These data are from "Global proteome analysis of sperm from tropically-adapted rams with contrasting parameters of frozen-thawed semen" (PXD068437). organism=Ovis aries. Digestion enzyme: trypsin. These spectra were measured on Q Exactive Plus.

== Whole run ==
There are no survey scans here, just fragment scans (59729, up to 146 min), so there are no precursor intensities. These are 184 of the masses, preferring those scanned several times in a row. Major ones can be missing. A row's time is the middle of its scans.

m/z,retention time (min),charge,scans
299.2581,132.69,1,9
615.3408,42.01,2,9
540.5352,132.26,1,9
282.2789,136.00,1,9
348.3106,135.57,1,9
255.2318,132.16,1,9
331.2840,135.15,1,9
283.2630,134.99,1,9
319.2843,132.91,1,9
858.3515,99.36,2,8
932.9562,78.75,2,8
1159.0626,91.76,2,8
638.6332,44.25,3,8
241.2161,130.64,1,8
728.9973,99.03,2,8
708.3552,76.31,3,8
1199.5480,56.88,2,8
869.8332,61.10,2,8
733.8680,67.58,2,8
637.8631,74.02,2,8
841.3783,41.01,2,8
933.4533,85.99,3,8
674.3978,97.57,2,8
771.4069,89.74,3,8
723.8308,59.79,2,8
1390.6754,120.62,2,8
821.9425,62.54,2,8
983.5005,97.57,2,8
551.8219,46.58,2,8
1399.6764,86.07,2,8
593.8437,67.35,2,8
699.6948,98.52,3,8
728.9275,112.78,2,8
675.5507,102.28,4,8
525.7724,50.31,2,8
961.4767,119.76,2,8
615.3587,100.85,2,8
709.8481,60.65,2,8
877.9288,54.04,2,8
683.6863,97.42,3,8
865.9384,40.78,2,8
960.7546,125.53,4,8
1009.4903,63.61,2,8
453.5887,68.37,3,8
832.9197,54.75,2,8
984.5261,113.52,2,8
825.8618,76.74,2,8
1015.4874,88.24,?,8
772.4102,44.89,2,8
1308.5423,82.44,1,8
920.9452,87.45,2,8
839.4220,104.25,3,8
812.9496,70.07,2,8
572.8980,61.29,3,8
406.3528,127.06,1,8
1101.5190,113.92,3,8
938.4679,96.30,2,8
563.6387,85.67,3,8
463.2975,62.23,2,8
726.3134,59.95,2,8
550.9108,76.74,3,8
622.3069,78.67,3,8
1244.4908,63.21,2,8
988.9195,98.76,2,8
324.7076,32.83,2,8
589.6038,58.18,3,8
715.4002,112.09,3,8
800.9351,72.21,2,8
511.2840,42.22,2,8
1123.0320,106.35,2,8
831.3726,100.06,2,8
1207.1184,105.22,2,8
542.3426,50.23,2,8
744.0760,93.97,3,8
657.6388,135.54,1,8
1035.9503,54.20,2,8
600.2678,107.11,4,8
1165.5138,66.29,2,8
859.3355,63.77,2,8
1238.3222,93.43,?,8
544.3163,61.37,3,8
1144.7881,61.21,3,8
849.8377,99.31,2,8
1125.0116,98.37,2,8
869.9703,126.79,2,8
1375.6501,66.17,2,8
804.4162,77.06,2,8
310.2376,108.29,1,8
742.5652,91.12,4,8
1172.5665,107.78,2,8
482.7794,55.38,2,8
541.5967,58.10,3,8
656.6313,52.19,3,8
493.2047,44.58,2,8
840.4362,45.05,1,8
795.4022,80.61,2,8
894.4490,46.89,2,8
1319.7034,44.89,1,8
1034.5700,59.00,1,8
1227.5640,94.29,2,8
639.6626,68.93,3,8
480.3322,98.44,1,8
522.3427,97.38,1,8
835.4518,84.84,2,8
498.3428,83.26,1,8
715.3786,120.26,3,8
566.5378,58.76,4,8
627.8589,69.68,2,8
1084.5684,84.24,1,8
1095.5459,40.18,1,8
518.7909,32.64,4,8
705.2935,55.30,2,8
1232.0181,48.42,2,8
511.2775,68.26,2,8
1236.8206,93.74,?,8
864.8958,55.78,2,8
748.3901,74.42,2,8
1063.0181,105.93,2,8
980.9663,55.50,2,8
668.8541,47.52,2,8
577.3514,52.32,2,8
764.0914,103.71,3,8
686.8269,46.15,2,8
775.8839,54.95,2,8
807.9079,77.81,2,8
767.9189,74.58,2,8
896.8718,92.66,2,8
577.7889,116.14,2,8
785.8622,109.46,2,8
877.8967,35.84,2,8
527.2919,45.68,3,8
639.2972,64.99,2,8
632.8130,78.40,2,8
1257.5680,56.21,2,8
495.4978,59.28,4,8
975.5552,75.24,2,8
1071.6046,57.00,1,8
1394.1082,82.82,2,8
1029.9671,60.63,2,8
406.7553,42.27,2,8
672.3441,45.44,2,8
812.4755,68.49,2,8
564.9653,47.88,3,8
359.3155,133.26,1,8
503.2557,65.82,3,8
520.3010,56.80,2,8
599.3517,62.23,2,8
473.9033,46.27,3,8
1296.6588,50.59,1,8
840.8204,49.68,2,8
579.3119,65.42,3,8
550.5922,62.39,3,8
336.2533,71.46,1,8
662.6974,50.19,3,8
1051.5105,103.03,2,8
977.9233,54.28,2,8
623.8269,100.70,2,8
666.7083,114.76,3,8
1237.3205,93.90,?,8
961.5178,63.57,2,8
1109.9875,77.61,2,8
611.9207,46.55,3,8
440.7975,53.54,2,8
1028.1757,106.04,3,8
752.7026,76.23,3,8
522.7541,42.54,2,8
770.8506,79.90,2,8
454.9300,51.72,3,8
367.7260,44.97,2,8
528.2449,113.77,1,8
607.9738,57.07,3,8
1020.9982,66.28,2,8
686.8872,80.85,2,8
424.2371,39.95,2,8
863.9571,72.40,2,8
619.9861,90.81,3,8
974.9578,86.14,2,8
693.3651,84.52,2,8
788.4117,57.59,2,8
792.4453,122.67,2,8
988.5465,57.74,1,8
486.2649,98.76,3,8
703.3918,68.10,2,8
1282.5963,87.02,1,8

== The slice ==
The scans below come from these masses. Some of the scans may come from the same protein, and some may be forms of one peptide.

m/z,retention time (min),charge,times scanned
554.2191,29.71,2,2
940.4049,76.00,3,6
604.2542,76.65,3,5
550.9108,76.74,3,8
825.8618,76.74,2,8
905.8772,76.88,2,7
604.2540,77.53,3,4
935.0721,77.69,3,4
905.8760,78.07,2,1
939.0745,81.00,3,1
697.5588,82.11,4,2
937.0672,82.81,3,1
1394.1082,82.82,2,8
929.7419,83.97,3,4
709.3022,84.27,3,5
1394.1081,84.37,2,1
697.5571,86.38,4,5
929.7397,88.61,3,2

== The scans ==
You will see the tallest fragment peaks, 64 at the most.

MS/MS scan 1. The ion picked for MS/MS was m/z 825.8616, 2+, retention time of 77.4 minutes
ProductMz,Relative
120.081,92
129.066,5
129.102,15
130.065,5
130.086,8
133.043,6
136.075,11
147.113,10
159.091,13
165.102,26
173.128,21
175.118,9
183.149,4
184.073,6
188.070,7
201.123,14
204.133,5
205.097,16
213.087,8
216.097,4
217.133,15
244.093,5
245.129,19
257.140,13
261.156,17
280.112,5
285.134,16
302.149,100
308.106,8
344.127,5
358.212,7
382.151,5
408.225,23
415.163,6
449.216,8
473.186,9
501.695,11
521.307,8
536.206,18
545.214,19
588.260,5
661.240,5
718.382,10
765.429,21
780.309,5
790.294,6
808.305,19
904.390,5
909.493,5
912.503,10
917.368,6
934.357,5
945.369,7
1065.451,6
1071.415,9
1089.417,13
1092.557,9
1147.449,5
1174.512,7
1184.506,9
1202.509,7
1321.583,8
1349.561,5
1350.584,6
Identified fragments: 205.097 [y1 +W]; 302.149 [y2 +P]; 449.216 [y3 +F]; 285.134 [b2 +HF]; 661.240 [b5 +DC(cam)T]; 808.305 [b6 +F]; 945.369 [b7 +H]; 473.186 [b7(2+)]; 501.695 [b8(2+) +G]; 1089.417 [b9 +S]; 545.214 [b9(2+)]; 1202.509 [b10 +I]; 1349.561 [b11 +F]; 382.151 [b3-H2O]; 790.294 [b6-H2O]; 1071.415 [b9-H2O]; 536.206 [b9-H2O(2+)]; 1184.506 [b10-H2O]; 257.140 [a2]; 780.309 [a6]; 917.368 [a7]; 1174.512 [a10]; 1321.583 [a11]; 173.128 [SI-CO internal]; 201.123 [SI internal]; 217.133 [FP-CO internal]; 245.129 [FP internal]; 358.212 [IFP internal]; 120.081 [immonium F]; 133.043 [immonium C(cam)]; 159.091 [immonium W]
Interpretation: HFDC(cam)TFHGSIFPW
Assignment confidence: 0.99

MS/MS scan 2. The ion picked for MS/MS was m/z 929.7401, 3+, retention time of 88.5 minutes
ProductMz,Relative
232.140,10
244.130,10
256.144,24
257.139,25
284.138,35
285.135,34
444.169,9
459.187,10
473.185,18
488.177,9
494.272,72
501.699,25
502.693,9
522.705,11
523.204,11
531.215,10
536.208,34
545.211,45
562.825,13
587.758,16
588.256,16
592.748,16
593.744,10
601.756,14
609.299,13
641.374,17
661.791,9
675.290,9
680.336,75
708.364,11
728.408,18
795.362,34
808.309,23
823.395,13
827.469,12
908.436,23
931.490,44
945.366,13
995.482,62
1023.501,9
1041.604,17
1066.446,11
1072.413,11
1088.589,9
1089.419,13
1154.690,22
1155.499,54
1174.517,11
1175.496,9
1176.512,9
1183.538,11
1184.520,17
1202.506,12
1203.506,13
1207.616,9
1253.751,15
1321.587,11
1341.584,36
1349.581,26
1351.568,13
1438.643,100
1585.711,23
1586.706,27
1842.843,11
Compared with scan 1, this peptide measures about 1136.49 Da heavier. The peaks in common include scan 1's b6, b7, b7(2+), b8(2+), b9, b9(2+), b10 and b11. Shifted by that mass: scan 1's y1 to 1341.584 (y11 here), y2 to 1438.643 (y12 here), y3 to 1585.711 (y13 here).
Identified fragments: 232.140 [y2 +GR]; 494.272 [y4 +YV]; 609.299 [y5 +D]; 680.336 [y6 +A]; 795.362 [y7 +D]; 908.436 [y8 +L]; 995.482 [y9 +S]; 1155.499 [y10 +C(cam)]; 1341.584 [y11 +W]; 1438.643 [y12 +P]; 1585.711 [y13 +F]; 1842.843 [y16 +GSI]; 285.135 [b2 +HF]; 808.309 [b6]; 945.366 [b7 +H]; 473.185 [b7(2+)]; 501.699 [b8(2+) +G]; 1089.419 [b9 +S]; 545.211 [b9(2+)]; 1202.506 [b10 +I]; 601.756 [b10(2+)]; 1349.581 [b11 +F]; 675.290 [b11(2+)]; 536.208 [b9-H2O(2+)]; 592.748 [b10-H2O(2+)]; 257.139 [a2]; 1174.517 [a10]; 256.144 [PW-CO internal]; 284.138 [PW internal]; 444.169 [PWC(cam) internal]; 1203.506 [b10 M+1]; 1586.706 [y13 M+1]
Interpretation: HFDC(cam)TFHGSIFPWC(cam)SLDADYVGR
Assignment confidence: 0.99

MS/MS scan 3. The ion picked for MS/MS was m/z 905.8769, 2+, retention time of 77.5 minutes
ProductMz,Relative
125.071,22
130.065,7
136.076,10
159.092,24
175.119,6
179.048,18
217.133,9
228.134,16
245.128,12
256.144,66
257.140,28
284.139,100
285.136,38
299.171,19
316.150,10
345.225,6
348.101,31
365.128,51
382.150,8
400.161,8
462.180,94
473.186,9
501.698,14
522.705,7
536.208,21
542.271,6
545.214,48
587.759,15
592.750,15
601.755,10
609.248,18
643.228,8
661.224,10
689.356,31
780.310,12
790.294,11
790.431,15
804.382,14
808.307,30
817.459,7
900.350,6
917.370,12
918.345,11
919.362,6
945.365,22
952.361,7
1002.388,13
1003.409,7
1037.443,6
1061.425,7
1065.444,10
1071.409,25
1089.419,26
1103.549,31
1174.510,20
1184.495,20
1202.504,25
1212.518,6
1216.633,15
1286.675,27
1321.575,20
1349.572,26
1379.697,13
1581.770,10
Compared with scan 1, this peptide measures about 160.03 Da heavier. Shared peaks include that scan's b6, b7, b7(2+), b8(2+), b9, b9(2+), b10 and b11. Shifted by that mass: that scan's y1 to 365.128 (y2 here), y2 to 462.180 (y3 here), y3 to 609.248 (y4 here).
Identified fragments: 179.048 [y1 +C(cam)]; 365.128 [y2 +W]; 462.180 [y3 +P]; 609.248 [y4 +F]; 285.136 [b2 +HF]; 400.161 [b3 +D]; 808.307 [b6 +C(cam)TF]; 945.365 [b7 +H]; 473.186 [b7(2+)]; 1002.388 [b8 +G]; 501.698 [b8(2+)]; 1089.419 [b9 +S]; 545.214 [b9(2+)]; 1202.504 [b10 +I]; 601.755 [b10(2+)]; 1349.572 [b11 +F]; 382.150 [b3-H2O]; 643.228 [b5-H2O]; 790.294 [b6-H2O]; 1071.409 [b9-H2O]; 536.208 [b9-H2O(2+)]; 1184.495 [b10-H2O]; 592.750 [b10-H2O(2+)]; 257.140 [a2]; 780.310 [a6]; 917.370 [a7]; 1061.425 [a9]; 1174.510 [a10]; 1321.575 [a11]; 217.133 [FP-CO internal]; 245.128 [FP internal]; 256.144 [PW-CO internal]; 284.139 [PW internal]; 159.092 [immonium W]
Interpretation: HFDC(cam)TFHGSIFPWC(cam)
Assignment confidence: 0.99

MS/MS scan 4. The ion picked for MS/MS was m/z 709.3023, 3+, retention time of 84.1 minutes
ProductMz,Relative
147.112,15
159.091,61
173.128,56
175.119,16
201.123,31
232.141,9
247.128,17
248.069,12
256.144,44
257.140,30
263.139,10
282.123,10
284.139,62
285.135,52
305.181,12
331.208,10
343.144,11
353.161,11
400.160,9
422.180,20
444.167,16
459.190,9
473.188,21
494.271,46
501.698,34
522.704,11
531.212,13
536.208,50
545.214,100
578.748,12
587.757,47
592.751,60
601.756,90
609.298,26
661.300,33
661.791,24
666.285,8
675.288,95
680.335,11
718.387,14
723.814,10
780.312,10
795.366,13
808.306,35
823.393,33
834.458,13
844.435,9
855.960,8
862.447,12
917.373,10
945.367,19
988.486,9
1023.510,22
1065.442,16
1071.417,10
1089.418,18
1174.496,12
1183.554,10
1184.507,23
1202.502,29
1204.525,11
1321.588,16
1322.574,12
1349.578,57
Against scan 3, the neutral mass is about 315.15 Da heavier. Recurring here: scan 3's b7, b7(2+), b8(2+), b9, b9(2+), b10, b10(2+) and b11.
Identified fragments: 247.128 [y2 +LD]; 285.135 [b2 +HF]; 400.160 [b3 +D]; 808.306 [b6 +C(cam)TF]; 945.367 [b7 +H]; 473.188 [b7(2+)]; 501.698 [b8(2+) +G]; 1089.418 [b9 +S]; 545.214 [b9(2+)]; 1202.502 [b10 +I]; 601.756 [b10(2+)]; 1349.578 [b11 +F]; 675.288 [b11(2+)]; 723.814 [b12(2+) +P]; 1071.417 [b9-H2O]; 536.208 [b9-H2O(2+)]; 592.751 [b10-H2O(2+)]; 666.285 [b11-H2O(2+)]; 257.140 [a2]; 780.312 [a6]; 917.373 [a7]; 173.128 [SI-CO internal]; 201.123 [SI internal]; 248.069 [C(cam)S internal]; 256.144 [PW-CO internal]; 284.139 [PW internal]; 444.167 [PWC(cam) internal]; 159.091 [immonium W]
Interpretation: HFDC(cam)TFHGSIFPWC(cam)SLD
Assignment confidence: 0.99

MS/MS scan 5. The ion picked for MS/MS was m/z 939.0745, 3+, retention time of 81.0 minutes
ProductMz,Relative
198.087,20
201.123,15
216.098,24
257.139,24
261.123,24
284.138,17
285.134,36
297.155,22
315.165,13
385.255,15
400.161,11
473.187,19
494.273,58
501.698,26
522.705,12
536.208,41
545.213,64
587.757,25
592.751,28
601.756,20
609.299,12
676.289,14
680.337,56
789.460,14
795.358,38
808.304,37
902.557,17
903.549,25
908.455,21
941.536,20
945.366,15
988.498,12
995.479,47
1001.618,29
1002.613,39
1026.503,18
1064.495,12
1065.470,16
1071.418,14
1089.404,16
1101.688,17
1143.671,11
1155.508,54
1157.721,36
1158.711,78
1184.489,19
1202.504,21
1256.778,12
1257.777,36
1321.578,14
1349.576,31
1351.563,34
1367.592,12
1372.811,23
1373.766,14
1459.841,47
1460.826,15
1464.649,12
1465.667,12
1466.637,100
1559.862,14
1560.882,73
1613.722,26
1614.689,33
Identified fragments: no ion series assigned
Interpretation: no confident match

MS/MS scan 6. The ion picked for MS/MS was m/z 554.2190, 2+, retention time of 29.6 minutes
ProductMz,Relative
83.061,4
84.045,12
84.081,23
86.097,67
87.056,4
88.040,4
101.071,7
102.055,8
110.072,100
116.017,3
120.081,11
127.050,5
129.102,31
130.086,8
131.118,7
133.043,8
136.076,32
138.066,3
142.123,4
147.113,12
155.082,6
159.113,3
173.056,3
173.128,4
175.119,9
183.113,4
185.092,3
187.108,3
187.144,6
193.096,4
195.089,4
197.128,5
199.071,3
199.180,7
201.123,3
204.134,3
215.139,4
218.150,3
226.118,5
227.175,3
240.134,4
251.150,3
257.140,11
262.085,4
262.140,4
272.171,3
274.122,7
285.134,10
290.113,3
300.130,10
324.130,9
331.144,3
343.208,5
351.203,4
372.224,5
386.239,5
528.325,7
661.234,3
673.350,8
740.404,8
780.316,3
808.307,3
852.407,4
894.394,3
Identified fragments: no ion series assigned
Interpretation: unidentified

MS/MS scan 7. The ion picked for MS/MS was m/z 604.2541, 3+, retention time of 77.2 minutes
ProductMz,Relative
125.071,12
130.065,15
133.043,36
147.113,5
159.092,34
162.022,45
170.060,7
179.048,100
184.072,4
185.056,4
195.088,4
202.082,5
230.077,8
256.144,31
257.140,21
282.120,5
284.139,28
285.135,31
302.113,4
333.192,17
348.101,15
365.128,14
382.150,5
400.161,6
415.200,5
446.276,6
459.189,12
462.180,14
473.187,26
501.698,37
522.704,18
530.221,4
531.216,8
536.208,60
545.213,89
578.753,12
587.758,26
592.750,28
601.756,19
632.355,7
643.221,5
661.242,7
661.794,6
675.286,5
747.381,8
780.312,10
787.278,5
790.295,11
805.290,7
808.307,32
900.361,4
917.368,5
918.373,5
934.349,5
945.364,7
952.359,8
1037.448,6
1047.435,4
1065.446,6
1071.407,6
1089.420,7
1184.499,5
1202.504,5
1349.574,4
The same neutral mass as scan 3, at another charge and at about the same time. Shared peaks include scan 3's b9, b9(2+), b10, b10(2+), b11, y1, y2 and y3.
Identified fragments: 179.048 [y1 +C(cam)]; 365.128 [y2 +W]; 462.180 [y3 +P]; 285.135 [b2 +HF]; 400.161 [b3 +D]; 661.242 [b5 +C(cam)T]; 808.307 [b6 +F]; 945.364 [b7 +H]; 473.187 [b7(2+)]; 501.698 [b8(2+) +G]; 1089.420 [b9 +S]; 545.213 [b9(2+)]; 1202.504 [b10 +I]; 601.756 [b10(2+)]; 1349.574 [b11 +F]; 675.286 [b11(2+)]; 382.150 [b3-H2O]; 790.295 [b6-H2O]; 1071.407 [b9-H2O]; 536.208 [b9-H2O(2+)]; 1184.499 [b10-H2O]; 592.750 [b10-H2O(2+)]; 257.140 [a2]; 780.312 [a6]; 917.368 [a7]; 195.088 [HG internal]; 256.144 [PW-CO internal]; 282.120 [HGS internal]; 284.139 [PW internal]; 133.043 [immonium C(cam)]; 159.092 [immonium W]; 918.373 [a7 M+1]
Interpretation: HFDC(cam)TFHGSIFPWC(cam)
Assignment confidence: 0.99

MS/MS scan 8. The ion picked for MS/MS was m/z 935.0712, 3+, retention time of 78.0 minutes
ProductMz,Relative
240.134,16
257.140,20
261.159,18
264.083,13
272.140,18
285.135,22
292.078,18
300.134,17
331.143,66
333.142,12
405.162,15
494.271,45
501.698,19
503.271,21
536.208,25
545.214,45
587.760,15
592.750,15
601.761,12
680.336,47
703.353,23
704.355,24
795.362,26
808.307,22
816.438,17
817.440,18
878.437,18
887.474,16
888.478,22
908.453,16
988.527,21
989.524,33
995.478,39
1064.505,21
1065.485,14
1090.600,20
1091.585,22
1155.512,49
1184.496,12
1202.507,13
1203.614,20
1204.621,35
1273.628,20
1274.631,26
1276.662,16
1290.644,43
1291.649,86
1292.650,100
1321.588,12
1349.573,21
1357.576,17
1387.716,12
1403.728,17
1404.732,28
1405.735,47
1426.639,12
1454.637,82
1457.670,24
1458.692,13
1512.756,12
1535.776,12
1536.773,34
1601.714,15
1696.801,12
Against scan 2, this peptide measures about 15.99 Da heavier. The peaks in common include scan 2's b10(2+), b11, y4, y6, y7, y8, y9 and y10. Shifted by that mass: scan 2's y11 to 1357.576, y12 to 1454.637, y13 to 1601.714.
Identified fragments: 494.271 [y4]; 680.336 [y6 +AD]; 795.362 [y7 +D]; 908.453 [y8 +L]; 995.478 [y9 +S]; 1155.512 [y10 +C(cam)]; 1357.576 [y11 +W(ox)]; 1454.637 [y12 +P]; 1601.714 [y13 +F]; 285.135 [b2 +HF]; 808.307 [b6]; 501.698 [b8(2+) +HG]; 545.214 [b9(2+) +S]; 1202.507 [b10 +I]; 601.761 [b10(2+)]; 1349.573 [b11 +F]; 536.208 [b9-H2O(2+)]; 1184.496 [b10-H2O]; 592.750 [b10-H2O(2+)]; 257.140 [a2]
Interpretation: HFDC(cam)TFHGSIFPW(ox)C(cam)SLDADYVGR
Assignment confidence: 0.90

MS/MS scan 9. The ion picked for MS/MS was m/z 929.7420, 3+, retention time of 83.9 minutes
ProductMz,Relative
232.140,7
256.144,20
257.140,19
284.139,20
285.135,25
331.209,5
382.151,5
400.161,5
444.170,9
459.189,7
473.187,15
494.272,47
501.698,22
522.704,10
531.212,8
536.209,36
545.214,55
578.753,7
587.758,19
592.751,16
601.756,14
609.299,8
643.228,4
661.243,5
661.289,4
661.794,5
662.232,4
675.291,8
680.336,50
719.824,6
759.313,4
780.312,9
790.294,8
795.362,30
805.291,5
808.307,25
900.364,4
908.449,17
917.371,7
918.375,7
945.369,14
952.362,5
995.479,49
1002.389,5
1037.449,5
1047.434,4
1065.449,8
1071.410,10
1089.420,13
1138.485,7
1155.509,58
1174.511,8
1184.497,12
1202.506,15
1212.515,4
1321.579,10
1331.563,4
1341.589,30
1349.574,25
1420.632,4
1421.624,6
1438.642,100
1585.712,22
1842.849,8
Same precursor as scan 2, but 5 min earlier. Shared peaks include scan 2's y7, y8, y9, y10, y11, y12, y13 and y16.
Identified fragments: 232.140 [y2 +GR]; 331.209 [y3 +V]; 494.272 [y4 +Y]; 609.299 [y5 +D]; 680.336 [y6 +A]; 795.362 [y7 +D]; 908.449 [y8 +L]; 995.479 [y9 +S]; 1155.509 [y10 +C(cam)]; 1341.589 [y11 +W]; 1438.642 [y12 +P]; 719.824 [y12(2+)]; 1585.712 [y13 +F]; 1842.849 [y16 +GSI]; 285.135 [b2 +HF]; 400.161 [b3 +D]; 661.243 [b5 +C(cam)T]; 808.307 [b6 +F]; 945.369 [b7 +H]; 473.187 [b7(2+)]; 1002.389 [b8 +G]; 501.698 [b8(2+)]; 1089.420 [b9 +S]; 545.214 [b9(2+)]; 1202.506 [b10 +I]; 601.756 [b10(2+)]; 1349.574 [b11 +F]; 675.291 [b11(2+)]; 1138.485 [y10-NH3]; 1420.632 [y12-H2O]; 1421.624 [y12-NH3]; 382.151 [b3-H2O]; 643.228 [b5-H2O]; 790.294 [b6-H2O]; 1071.410 [b9-H2O]; 536.209 [b9-H2O(2+)]; 1184.497 [b10-H2O]; 592.751 [b10-H2O(2+)]; 1331.563 [b11-H2O]; 257.140 [a2]; 780.312 [a6]; 917.371 [a7]; 1174.511 [a10]; 1321.579 [a11]; 256.144 [PW-CO internal]; 284.139 [PW internal]; 444.170 [PWC(cam) internal]; 759.313 [PWC(cam)SLD internal]; 918.375 [a7 M+1]
Interpretation: HFDC(cam)TFHGSIFPWC(cam)SLDADYVGR
Assignment confidence: 0.99

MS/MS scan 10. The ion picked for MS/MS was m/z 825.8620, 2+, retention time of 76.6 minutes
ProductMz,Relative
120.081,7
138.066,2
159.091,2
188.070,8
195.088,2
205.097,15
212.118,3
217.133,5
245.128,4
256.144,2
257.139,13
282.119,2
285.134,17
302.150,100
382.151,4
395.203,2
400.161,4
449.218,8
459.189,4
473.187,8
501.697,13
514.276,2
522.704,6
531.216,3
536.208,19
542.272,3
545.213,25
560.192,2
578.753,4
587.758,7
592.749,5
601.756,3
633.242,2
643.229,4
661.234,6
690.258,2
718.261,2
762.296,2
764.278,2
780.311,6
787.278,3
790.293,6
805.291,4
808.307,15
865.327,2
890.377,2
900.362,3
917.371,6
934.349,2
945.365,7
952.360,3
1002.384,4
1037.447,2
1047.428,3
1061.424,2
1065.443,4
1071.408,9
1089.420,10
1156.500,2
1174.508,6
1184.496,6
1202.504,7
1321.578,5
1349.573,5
The same precursor as scan 1. Recurring here: that scan's b8(2+), b9, b9(2+), b10, b11, y1, y2 and y3.
Identified fragments: 205.097 [y1 +W]; 302.150 [y2 +P]; 449.218 [y3 +F]; 285.134 [b2 +HF]; 400.161 [b3 +D]; 560.192 [b4 +C(cam)]; 661.234 [b5 +T]; 808.307 [b6 +F]; 945.365 [b7 +H]; 473.187 [b7(2+)]; 1002.384 [b8 +G]; 501.697 [b8(2+)]; 1089.420 [b9 +S]; 545.213 [b9(2+)]; 1202.504 [b10 +I]; 601.756 [b10(2+)]; 1349.573 [b11 +F]; 382.151 [b3-H2O]; 643.229 [b5-H2O]; 790.293 [b6-H2O]; 1071.408 [b9-H2O]; 536.208 [b9-H2O(2+)]; 1184.496 [b10-H2O]; 592.749 [b10-H2O(2+)]; 257.139 [a2]; 633.242 [a5]; 780.311 [a6]; 917.371 [a7]; 1061.424 [a9]; 1174.508 [a10]; 1321.578 [a11]; 195.088 [HG internal]; 217.133 [FP-CO internal]; 245.128 [FP internal]; 282.119 [HGS internal]; 395.203 [HGSI internal]; 120.081 [immonium F]; 159.091 [immonium W]
Interpretation: HFDC(cam)TFHGSIFPW
Assignment confidence: 0.99

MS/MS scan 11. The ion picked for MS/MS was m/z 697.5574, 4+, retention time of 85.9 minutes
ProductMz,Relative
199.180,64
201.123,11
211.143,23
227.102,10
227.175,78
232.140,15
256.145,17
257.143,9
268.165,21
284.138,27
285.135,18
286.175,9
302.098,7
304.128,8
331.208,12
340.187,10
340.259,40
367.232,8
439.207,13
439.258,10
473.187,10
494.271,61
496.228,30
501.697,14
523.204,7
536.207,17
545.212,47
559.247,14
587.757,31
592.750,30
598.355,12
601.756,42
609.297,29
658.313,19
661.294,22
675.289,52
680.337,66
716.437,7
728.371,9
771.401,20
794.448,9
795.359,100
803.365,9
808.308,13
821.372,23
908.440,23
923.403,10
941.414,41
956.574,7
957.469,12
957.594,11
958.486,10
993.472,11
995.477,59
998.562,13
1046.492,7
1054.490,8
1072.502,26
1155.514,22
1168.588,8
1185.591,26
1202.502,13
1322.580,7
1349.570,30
The same neutral mass as scan 2, in a different charge state, but 3 min earlier. The peaks in common include scan 2's y2, y4, y5, y6, y7, y8, y9 and y10.
Identified fragments: 232.140 [y2 +GR]; 331.208 [y3 +V]; 494.271 [y4 +Y]; 609.297 [y5 +D]; 680.337 [y6 +A]; 795.359 [y7 +D]; 908.440 [y8 +L]; 995.477 [y9 +S]; 1155.514 [y10 +C(cam)]; 285.135 [b2 +HF]; 808.308 [b6]; 473.187 [b7(2+) +H]; 501.697 [b8(2+) +G]; 545.212 [b9(2+) +S]; 1202.502 [b10 +I]; 601.756 [b10(2+)]; 1349.570 [b11 +F]; 675.289 [b11(2+)]; 536.207 [b9-H2O(2+)]; 592.750 [b10-H2O(2+)]; 201.123 [SI internal]; 256.145 [PW-CO internal]; 284.138 [PW internal]; 302.098 [DAD internal]
Interpretation: HFDC(cam)TFHGSIFPWC(cam)SLDADYVGR
Assignment confidence: 0.99

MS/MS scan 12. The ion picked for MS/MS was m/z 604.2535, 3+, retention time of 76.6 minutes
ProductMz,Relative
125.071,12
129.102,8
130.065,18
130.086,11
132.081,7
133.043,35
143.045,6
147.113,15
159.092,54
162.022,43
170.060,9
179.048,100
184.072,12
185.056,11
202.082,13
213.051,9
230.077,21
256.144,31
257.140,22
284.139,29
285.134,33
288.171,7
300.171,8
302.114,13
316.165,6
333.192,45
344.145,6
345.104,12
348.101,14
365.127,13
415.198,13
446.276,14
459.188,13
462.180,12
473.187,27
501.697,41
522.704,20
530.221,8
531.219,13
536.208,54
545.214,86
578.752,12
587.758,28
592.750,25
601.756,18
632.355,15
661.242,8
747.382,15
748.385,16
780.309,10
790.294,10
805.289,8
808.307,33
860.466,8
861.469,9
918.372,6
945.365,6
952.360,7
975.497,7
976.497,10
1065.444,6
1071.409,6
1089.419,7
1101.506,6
Same neutral mass as scan 3, at another charge. Recurring here: that scan's b7(2+), b8(2+), b9, b9(2+), b10(2+), y1, y2 and y3.
Identified fragments: 179.048 [y1 +C(cam)]; 365.127 [y2 +W]; 462.180 [y3 +P]; 285.134 [b2 +HF]; 661.242 [b5 +DC(cam)T]; 808.307 [b6 +F]; 945.365 [b7 +H]; 473.187 [b7(2+)]; 501.697 [b8(2+) +G]; 1089.419 [b9 +S]; 545.214 [b9(2+)]; 601.756 [b10(2+) +I]; 790.294 [b6-H2O]; 1071.409 [b9-H2O]; 536.208 [b9-H2O(2+)]; 592.750 [b10-H2O(2+)]; 257.140 [a2]; 780.309 [a6]; 256.144 [PW-CO internal]; 284.139 [PW internal]; 133.043 [immonium C(cam)]; 159.092 [immonium W]
Interpretation: HFDC(cam)TFHGSIFPWC(cam)
Assignment confidence: 0.99

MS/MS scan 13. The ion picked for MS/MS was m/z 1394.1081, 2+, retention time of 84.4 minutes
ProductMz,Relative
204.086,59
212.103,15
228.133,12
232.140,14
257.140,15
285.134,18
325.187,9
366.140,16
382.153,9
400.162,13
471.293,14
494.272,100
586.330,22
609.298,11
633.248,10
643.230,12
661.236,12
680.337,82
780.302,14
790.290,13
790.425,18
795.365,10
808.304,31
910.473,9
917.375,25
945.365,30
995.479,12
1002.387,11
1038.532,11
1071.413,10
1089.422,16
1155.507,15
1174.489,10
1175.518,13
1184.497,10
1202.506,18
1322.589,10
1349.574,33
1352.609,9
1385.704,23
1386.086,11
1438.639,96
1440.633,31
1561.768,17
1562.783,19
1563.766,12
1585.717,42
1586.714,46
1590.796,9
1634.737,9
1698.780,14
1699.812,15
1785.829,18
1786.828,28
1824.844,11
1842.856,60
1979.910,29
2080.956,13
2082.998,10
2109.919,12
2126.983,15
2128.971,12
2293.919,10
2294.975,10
The same neutral mass as scan 11, at another charge, but 2 min earlier. Recurring here: scan 11's b11, y2, y4, y5, y6, y7, y9 and y10.
Identified fragments: 232.140 [y2 +GR]; 494.272 [y4 +YV]; 609.298 [y5 +D]; 680.337 [y6 +A]; 795.365 [y7 +D]; 995.479 [y9 +SL]; 1155.507 [y10 +C(cam)]; 1438.639 [y12 +PW]; 1585.717 [y13 +F]; 1698.780 [y14 +I]; 1785.829 [y15 +S]; 1842.856 [y16 +G]; 1979.910 [y17 +H]; 2126.983 [y18 +F]; 285.134 [b2 +HF]; 400.162 [b3 +D]; 661.236 [b5 +C(cam)T]; 808.304 [b6 +F]; 945.365 [b7 +H]; 1002.387 [b8 +G]; 1089.422 [b9 +S]; 1202.506 [b10 +I]; 1349.574 [b11 +F]; 2293.919 [b19]; 1824.844 [y16-H2O]; 382.153 [b3-H2O]; 643.230 [b5-H2O]; 790.290 [b6-H2O]; 1071.413 [b9-H2O]; 1184.497 [b10-H2O]; 257.140 [a2]; 633.248 [a5]; 917.375 [a7]; 1586.714 [y13 M+1]; 1786.828 [y15 M+1]
Interpretation: HFDC(cam)TFHGSIFPWC(cam)SLDADYVGR
Assignment confidence: 0.99

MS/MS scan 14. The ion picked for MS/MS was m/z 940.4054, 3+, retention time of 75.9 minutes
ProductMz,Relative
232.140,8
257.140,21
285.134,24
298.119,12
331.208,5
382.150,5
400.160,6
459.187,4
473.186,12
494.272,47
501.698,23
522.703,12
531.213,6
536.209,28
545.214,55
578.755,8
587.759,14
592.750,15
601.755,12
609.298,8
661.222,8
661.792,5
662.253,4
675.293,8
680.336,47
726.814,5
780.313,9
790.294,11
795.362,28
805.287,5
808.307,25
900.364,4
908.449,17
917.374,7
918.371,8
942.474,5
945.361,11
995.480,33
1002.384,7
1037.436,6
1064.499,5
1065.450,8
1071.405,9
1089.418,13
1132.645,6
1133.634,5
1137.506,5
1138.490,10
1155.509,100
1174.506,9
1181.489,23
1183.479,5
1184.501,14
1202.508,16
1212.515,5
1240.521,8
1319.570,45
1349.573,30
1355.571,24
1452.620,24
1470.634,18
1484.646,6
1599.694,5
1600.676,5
Against scan 9, this peptide measures about 31.99 Da heavier. Recurring here: scan 9's y3, y4, y5, y6, y7, y8, y9 and y10. Shifted by that mass: that scan's y12 to 1470.634.
Identified fragments: 232.140 [y2 +GR]; 331.208 [y3 +V]; 494.272 [y4 +Y]; 609.298 [y5 +D]; 680.336 [y6 +A]; 795.362 [y7 +D]; 908.449 [y8 +L]; 995.480 [y9 +S]; 1155.509 [y10 +C(cam)]; 1470.634 [y12 +PW(diox)]; 285.134 [b2 +HF]; 400.160 [b3 +D]; 808.307 [b6 +C(cam)TF]; 945.361 [b7 +H]; 473.186 [b7(2+)]; 1002.384 [b8 +G]; 501.698 [b8(2+)]; 1089.418 [b9 +S]; 545.214 [b9(2+)]; 1202.508 [b10 +I]; 601.755 [b10(2+)]; 1349.573 [b11 +F]; 675.293 [b11(2+)]; 1137.506 [y10-H2O]; 1138.490 [y10-NH3]; 1355.571 [y11-H2O]; 1452.620 [y12-H2O]; 726.814 [y12-H2O(2+)]; 1599.694 [y13-H2O]; 1600.676 [y13-NH3]; 382.150 [b3-H2O]; 790.294 [b6-H2O]; 1071.405 [b9-H2O]; 536.209 [b9-H2O(2+)]; 1184.501 [b10-H2O]; 592.750 [b10-H2O(2+)]; 257.140 [a2]; 780.313 [a6]; 917.374 [a7]; 1174.506 [a10]; 918.371 [a7 M+1]
Interpretation: HFDC(cam)TFHGSIFPW(diox)C(cam)SLDADYVGR
Assignment confidence: 0.90

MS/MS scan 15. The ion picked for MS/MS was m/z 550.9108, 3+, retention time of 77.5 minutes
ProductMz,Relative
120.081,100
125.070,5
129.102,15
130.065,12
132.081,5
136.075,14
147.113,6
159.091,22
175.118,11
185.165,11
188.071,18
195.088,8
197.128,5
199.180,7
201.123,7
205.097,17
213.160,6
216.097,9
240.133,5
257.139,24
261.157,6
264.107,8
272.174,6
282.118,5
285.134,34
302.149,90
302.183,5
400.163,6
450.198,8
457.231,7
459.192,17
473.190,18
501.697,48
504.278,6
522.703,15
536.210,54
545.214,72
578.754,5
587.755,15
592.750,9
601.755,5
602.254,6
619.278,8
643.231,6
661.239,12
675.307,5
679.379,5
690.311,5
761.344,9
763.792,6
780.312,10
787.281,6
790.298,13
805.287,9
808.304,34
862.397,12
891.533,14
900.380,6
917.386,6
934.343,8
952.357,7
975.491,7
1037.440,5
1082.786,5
Same neutral mass as scan 10, at another charge. The peaks in common include scan 10's b5, b6, b7(2+), b8(2+), b9(2+), b10(2+), y1 and y2.
Identified fragments: 205.097 [y1 +W]; 302.149 [y2 +P]; 285.134 [b2 +HF]; 400.163 [b3 +D]; 661.239 [b5 +C(cam)T]; 808.304 [b6 +F]; 473.190 [b7(2+) +H]; 501.697 [b8(2+) +G]; 545.214 [b9(2+) +S]; 601.755 [b10(2+) +I]; 643.231 [b5-H2O]; 790.298 [b6-H2O]; 536.210 [b9-H2O(2+)]; 592.750 [b10-H2O(2+)]; 257.139 [a2]; 780.312 [a6]; 195.088 [HG internal]; 201.123 [SI internal]; 264.107 [HGS-H2O internal]; 282.118 [HGS internal]; 120.081 [immonium F]; 159.091 [immonium W]; 602.254 [b10(2+) M+1]
Interpretation: HFDC(cam)TFHGSIFPW
Assignment confidence: 0.99

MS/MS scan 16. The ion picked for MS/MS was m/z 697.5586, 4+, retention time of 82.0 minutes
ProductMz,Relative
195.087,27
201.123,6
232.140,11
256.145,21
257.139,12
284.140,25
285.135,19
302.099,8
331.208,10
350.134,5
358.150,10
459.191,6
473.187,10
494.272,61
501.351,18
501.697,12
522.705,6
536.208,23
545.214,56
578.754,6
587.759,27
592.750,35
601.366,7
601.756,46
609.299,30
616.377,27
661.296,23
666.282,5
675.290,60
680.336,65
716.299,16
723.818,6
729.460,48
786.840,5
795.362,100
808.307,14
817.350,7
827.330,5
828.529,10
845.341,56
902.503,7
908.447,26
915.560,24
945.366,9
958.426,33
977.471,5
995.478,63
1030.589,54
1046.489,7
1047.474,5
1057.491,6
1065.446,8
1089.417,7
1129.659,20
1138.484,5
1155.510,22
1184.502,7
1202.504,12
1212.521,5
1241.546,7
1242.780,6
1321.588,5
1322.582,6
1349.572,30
The same neutral mass as scan 9, at another charge, but 2 min earlier. The peaks in common include that scan's y3, y4, y5, y6, y7, y8, y9 and y10.
Identified fragments: 232.140 [y2 +GR]; 331.208 [y3 +V]; 494.272 [y4 +Y]; 609.299 [y5 +D]; 680.336 [y6 +A]; 795.362 [y7 +D]; 908.447 [y8 +L]; 995.478 [y9 +S]; 1155.510 [y10 +C(cam)]; 285.135 [b2 +HF]; 808.307 [b6]; 945.366 [b7 +H]; 473.187 [b7(2+)]; 501.697 [b8(2+) +G]; 1089.417 [b9 +S]; 545.214 [b9(2+)]; 1202.504 [b10 +I]; 601.756 [b10(2+)]; 1349.572 [b11 +F]; 675.290 [b11(2+)]; 723.818 [b12(2+) +P]; 977.471 [y9-H2O]; 1138.484 [y10-NH3]; 536.208 [b9-H2O(2+)]; 1184.502 [b10-H2O]; 592.750 [b10-H2O(2+)]; 666.282 [b11-H2O(2+)]; 257.139 [a2]; 201.123 [SI internal]; 256.145 [PW-CO internal]; 284.140 [PW internal]; 302.099 [DAD internal]; 350.134 [ADY internal]
Interpretation: HFDC(cam)TFHGSIFPWC(cam)SLDADYVGR
Assignment confidence: 0.99
Likely interfering peptide: GHYTEGAELVDSVLDVVRK (3+), giving 195.087 [b2]; 358.150 [b3]; 501.351 [y4]; 616.377 [y5]; 716.299 [b7]; 729.460 [y6]; 828.529 [y7]; 845.341 [b8]; 915.560 [y8]; 958.426 [b9]; 1030.589 [y9]; 1057.491 [b10]; 1129.659 [y10]

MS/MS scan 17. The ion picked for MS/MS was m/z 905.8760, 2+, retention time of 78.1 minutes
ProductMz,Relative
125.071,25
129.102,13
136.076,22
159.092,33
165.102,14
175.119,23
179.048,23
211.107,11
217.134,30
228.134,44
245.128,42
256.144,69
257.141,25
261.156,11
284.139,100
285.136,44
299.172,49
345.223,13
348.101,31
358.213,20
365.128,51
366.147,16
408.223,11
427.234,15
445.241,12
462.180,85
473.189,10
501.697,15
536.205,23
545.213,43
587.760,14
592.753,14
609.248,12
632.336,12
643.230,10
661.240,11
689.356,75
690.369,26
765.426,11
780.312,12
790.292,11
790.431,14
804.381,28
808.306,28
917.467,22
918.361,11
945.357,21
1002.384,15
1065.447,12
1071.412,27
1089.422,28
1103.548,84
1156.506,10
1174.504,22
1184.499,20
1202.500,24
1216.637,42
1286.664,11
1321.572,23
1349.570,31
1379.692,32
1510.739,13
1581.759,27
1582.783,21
Same neutral mass as scan 12, in a different charge state. Recurring here: scan 12's b7, b7(2+), b8(2+), b9, b9(2+), y1, y2 and y3.
Identified fragments: 179.048 [y1 +C(cam)]; 365.128 [y2 +W]; 462.180 [y3 +P]; 609.248 [y4 +F]; 285.136 [b2 +HF]; 661.240 [b5 +DC(cam)T]; 808.306 [b6 +F]; 945.357 [b7 +H]; 473.189 [b7(2+)]; 1002.384 [b8 +G]; 501.697 [b8(2+)]; 1089.422 [b9 +S]; 545.213 [b9(2+)]; 1202.500 [b10 +I]; 1349.570 [b11 +F]; 643.230 [b5-H2O]; 790.292 [b6-H2O]; 1071.412 [b9-H2O]; 536.205 [b9-H2O(2+)]; 1184.499 [b10-H2O]; 592.753 [b10-H2O(2+)]; 257.141 [a2]; 780.312 [a6]; 1174.504 [a10]; 1321.572 [a11]; 358.213 [IFP internal]; 445.241 [SIFP internal]; 159.092 [immonium W]
Interpretation: HFDC(cam)TFHGSIFPWC(cam)
Assignment confidence: 0.99

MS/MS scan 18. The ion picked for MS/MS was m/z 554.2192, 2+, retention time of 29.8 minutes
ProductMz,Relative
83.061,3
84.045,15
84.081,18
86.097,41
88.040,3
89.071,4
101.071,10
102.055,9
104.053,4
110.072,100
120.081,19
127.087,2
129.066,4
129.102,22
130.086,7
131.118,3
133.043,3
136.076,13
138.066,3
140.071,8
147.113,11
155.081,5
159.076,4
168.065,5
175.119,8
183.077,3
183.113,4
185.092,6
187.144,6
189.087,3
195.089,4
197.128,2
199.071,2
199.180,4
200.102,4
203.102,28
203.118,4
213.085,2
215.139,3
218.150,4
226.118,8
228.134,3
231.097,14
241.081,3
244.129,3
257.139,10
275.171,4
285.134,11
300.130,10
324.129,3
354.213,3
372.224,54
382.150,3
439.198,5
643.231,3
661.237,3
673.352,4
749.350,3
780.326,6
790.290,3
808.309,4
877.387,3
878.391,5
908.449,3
Identified fragments: 300.130 [y3 +HGS]; 285.134 [b2 +HF]; 661.237 [b5 +DC(cam)T]; 808.309 [b6 +F]; 88.040 [y1-H2O]; 382.150 [b3-H2O]; 643.231 [b5-H2O]; 790.290 [b6-H2O]; 257.139 [a2]; 110.072 [immonium H]; 120.081 [immonium F]; 133.043 [immonium C(cam)]
Interpretation: HFDC(cam)TFHGS
Assignment confidence: 0.30

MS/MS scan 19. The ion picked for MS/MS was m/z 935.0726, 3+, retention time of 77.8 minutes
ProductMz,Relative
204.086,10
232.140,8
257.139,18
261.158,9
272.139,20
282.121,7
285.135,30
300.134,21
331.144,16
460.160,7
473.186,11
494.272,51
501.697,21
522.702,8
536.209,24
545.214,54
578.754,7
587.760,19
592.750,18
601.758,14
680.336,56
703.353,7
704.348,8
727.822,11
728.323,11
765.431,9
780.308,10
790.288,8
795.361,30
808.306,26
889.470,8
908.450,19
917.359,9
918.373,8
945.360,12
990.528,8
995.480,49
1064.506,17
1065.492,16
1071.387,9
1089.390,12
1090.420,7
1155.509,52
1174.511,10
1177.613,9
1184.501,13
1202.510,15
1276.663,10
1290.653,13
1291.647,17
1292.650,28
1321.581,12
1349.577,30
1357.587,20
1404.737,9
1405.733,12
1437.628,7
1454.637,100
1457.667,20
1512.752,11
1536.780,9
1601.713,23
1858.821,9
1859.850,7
Same precursor as scan 8 and at about the same time. The peaks in common include that scan's y6, y7, y8, y9, y10, y11, y12 and y13.
Identified fragments: 232.140 [y2 +GR]; 494.272 [y4 +YV]; 680.336 [y6 +AD]; 795.361 [y7 +D]; 908.450 [y8 +L]; 995.480 [y9 +S]; 1155.509 [y10 +C(cam)]; 1357.587 [y11 +W(ox)]; 1454.637 [y12 +P]; 727.822 [y12(2+)]; 1601.713 [y13 +F]; 285.135 [b2 +HF]; 808.306 [b6]; 945.360 [b7 +H]; 473.186 [b7(2+)]; 501.697 [b8(2+) +G]; 545.214 [b9(2+) +S]; 1202.510 [b10 +I]; 601.758 [b10(2+)]; 1349.577 [b11 +F]; 536.209 [b9-H2O(2+)]; 1184.501 [b10-H2O]; 592.750 [b10-H2O(2+)]; 257.139 [a2]; 780.308 [a6]; 1174.511 [a10]; 1321.581 [a11]; 261.158 [IF internal]; 272.139 [PW(ox)-CO internal]; 282.121 [HGS internal]; 300.134 [PW(ox) internal]; 728.323 [y12(2+) M+1]
Interpretation: HFDC(cam)TFHGSIFPW(ox)C(cam)SLDADYVGR
Assignment confidence: 0.90

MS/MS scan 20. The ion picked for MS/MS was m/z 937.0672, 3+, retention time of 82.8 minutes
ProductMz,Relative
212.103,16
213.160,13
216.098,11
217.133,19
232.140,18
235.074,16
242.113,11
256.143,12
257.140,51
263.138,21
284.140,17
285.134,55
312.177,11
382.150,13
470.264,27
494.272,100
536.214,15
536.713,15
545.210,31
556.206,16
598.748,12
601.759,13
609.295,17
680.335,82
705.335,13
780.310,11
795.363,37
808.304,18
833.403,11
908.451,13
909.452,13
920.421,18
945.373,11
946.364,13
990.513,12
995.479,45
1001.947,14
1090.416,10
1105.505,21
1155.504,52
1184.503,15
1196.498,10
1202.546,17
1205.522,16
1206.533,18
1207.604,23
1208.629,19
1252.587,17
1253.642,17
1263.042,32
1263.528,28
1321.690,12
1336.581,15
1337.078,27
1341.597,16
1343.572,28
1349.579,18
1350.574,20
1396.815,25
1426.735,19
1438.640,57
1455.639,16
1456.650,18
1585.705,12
Identified fragments: no ion series assigned
Interpretation: unknown

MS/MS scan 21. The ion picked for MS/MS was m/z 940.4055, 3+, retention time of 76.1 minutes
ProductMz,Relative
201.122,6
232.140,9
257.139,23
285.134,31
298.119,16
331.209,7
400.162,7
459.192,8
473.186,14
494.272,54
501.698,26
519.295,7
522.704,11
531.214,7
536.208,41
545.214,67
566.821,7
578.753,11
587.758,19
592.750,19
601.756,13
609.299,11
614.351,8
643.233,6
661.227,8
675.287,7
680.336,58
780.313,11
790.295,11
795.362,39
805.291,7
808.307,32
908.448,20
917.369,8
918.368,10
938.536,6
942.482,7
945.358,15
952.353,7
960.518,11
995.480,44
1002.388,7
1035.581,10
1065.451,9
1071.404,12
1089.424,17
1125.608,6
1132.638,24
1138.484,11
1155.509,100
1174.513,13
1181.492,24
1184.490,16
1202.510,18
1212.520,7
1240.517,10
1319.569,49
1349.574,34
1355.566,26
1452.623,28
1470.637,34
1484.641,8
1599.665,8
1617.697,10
The same precursor as scan 14 and at about the same time. Shared peaks include scan 14's y4, y5, y6, y7, y8, y9, y10 and y12.
Identified fragments: 232.140 [y2 +GR]; 331.209 [y3 +V]; 494.272 [y4 +Y]; 609.299 [y5 +D]; 680.336 [y6 +A]; 795.362 [y7 +D]; 908.448 [y8 +L]; 995.480 [y9 +S]; 1155.509 [y10 +C(cam)]; 1470.637 [y12 +PW(diox)]; 1617.697 [y13 +F]; 285.134 [b2 +HF]; 400.162 [b3 +D]; 808.307 [b6 +C(cam)TF]; 945.358 [b7 +H]; 473.186 [b7(2+)]; 1002.388 [b8 +G]; 501.698 [b8(2+)]; 1089.424 [b9 +S]; 545.214 [b9(2+)]; 1202.510 [b10 +I]; 601.756 [b10(2+)]; 1349.574 [b11 +F]; 675.287 [b11(2+)]; 1138.484 [y10-NH3]; 1355.566 [y11-H2O]; 1452.623 [y12-H2O]; 643.233 [b5-H2O]; 790.295 [b6-H2O]; 1071.404 [b9-H2O]; 536.208 [b9-H2O(2+)]; 1184.490 [b10-H2O]; 592.750 [b10-H2O(2+)]; 257.139 [a2]; 780.313 [a6]; 917.369 [a7]; 1174.513 [a10]; 201.122 [SI internal]
Interpretation: HFDC(cam)TFHGSIFPW(diox)C(cam)SLDADYVGR
Assignment confidence: 0.90

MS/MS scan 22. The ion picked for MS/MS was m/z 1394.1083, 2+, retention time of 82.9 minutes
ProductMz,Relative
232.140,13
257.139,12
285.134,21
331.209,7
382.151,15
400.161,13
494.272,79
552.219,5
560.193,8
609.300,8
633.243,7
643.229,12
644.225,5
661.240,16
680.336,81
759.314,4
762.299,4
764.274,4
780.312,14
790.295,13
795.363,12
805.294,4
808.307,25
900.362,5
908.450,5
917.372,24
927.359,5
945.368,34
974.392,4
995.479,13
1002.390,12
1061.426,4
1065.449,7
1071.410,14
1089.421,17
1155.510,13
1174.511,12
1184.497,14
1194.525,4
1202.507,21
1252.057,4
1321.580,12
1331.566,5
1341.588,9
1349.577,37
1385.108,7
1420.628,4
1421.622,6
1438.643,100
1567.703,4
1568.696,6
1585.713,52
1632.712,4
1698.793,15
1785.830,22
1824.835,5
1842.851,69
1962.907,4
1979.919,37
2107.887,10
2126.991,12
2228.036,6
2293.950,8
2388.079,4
The same precursor as scan 13. The peaks in common include scan 13's y10, y12, y13, y14, y15, y16, y17 and y18.
Identified fragments: 232.140 [y2 +GR]; 331.209 [y3 +V]; 494.272 [y4 +Y]; 609.300 [y5 +D]; 680.336 [y6 +A]; 795.363 [y7 +D]; 908.450 [y8 +L]; 995.479 [y9 +S]; 1155.510 [y10 +C(cam)]; 1341.588 [y11 +W]; 1438.643 [y12 +P]; 1585.713 [y13 +F]; 1698.793 [y14 +I]; 1785.830 [y15 +S]; 1842.851 [y16 +G]; 1979.919 [y17 +H]; 2126.991 [y18 +F]; 2228.036 [y19 +T]; 1194.525 [y20(2+) +C(cam)]; 285.134 [b2 +HF]; 400.161 [b3 +D]; 560.193 [b4 +C(cam)]; 661.240 [b5 +T]; 808.307 [b6 +F]; 945.368 [b7 +H]; 1002.390 [b8 +G]; 1089.421 [b9 +S]; 1202.507 [b10 +I]; 1349.577 [b11 +F]; 1632.712 [b13 +PW]; 2107.887 [b17]; 2293.950 [b19 +AD]; 1420.628 [y12-H2O]; 1421.622 [y12-NH3]; 1567.703 [y13-H2O]; 1568.696 [y13-NH3]; 1824.835 [y16-H2O]; 382.151 [b3-H2O]; 643.229 [b5-H2O]; 790.295 [b6-H2O]; 927.359 [b7-H2O]; 1071.410 [b9-H2O]; 1184.497 [b10-H2O]; 1331.566 [b11-H2O]; 257.139 [a2]; 633.243 [a5]; 780.312 [a6]; 917.372 [a7]; 974.392 [a8]; 1061.426 [a9]; 1174.511 [a10]; 1321.580 [a11]; 1385.108 [prec-H2O(2+)]; 759.314 [PWC(cam)SLD internal]
Interpretation: HFDC(cam)TFHGSIFPWC(cam)SLDADYVGR
Assignment confidence: 0.99

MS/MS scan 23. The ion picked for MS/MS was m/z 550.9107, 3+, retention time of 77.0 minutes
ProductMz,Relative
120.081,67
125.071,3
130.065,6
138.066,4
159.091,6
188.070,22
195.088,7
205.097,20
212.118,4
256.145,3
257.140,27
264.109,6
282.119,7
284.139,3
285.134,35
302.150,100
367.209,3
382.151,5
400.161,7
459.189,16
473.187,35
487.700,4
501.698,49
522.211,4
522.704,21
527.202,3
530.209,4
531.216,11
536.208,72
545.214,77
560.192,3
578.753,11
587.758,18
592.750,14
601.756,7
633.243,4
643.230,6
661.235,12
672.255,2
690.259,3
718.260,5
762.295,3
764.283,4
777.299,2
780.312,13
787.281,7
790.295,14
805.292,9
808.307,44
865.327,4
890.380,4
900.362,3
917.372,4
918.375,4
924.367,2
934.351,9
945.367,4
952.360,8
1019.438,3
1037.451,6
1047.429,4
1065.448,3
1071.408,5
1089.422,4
The same precursor as scan 15 and at about the same time. Shared peaks include scan 15's b5, b6, b7(2+), b8(2+), b9(2+), b10(2+), y1 and y2.
Identified fragments: 205.097 [y1 +W]; 302.150 [y2 +P]; 285.134 [b2 +HF]; 400.161 [b3 +D]; 560.192 [b4 +C(cam)]; 661.235 [b5 +T]; 808.307 [b6 +F]; 945.367 [b7 +H]; 473.187 [b7(2+)]; 501.698 [b8(2+) +G]; 1089.422 [b9 +S]; 545.214 [b9(2+)]; 601.756 [b10(2+) +I]; 284.139 [y2-H2O]; 382.151 [b3-H2O]; 643.230 [b5-H2O]; 790.295 [b6-H2O]; 1071.408 [b9-H2O]; 536.208 [b9-H2O(2+)]; 592.750 [b10-H2O(2+)]; 257.140 [a2]; 633.243 [a5]; 780.312 [a6]; 917.372 [a7]; 195.088 [HG internal]; 264.109 [HGS-H2O internal]; 282.119 [HGS internal]; 120.081 [immonium F]; 159.091 [immonium W]
Interpretation: HFDC(cam)TFHGSIFPW
Assignment confidence: 0.99

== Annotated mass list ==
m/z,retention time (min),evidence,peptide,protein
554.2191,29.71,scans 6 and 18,HFDC(cam)TFHGS (only a guess),"rsvp14, if the peptide is right"
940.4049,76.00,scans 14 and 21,HFDC(cam)TFHGSIFPW(diox)C(cam)SLDADYVGR,rsvp14
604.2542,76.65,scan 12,HFDC(cam)TFHGSIFPWC(cam),rsvp14
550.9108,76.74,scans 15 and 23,HFDC(cam)TFHGSIFPW,rsvp14
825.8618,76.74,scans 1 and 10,HFDC(cam)TFHGSIFPW,rsvp14
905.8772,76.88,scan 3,HFDC(cam)TFHGSIFPWC(cam),rsvp14
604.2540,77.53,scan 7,HFDC(cam)TFHGSIFPWC(cam),rsvp14
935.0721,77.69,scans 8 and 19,HFDC(cam)TFHGSIFPW(ox)C(cam)SLDADYVGR,rsvp14
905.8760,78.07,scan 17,HFDC(cam)TFHGSIFPWC(cam),rsvp14
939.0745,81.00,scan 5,unknown,-
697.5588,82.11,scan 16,HFDC(cam)TFHGSIFPWC(cam)SLDADYVGR,rsvp14
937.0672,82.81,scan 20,unknown,-
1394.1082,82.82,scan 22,HFDC(cam)TFHGSIFPWC(cam)SLDADYVGR,rsvp14
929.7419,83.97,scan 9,HFDC(cam)TFHGSIFPWC(cam)SLDADYVGR,rsvp14
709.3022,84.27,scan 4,HFDC(cam)TFHGSIFPWC(cam)SLD,rsvp14
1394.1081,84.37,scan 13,HFDC(cam)TFHGSIFPWC(cam)SLDADYVGR,rsvp14
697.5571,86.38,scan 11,HFDC(cam)TFHGSIFPWC(cam)SLDADYVGR,rsvp14
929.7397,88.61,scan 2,HFDC(cam)TFHGSIFPWC(cam)SLDADYVGR,rsvp14

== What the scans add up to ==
- Scans 1, 2, 3, 4, 7, 8, 9, 10, 11, 12, 13, 14, 15, 16, 17, 19, 21, 22 and 23: 4 peptides of Binder of sperm 1 (rsvp14, B7VBV2). These scans cover residues 55-77 of its 129 residues. Scan 18 may belong here too.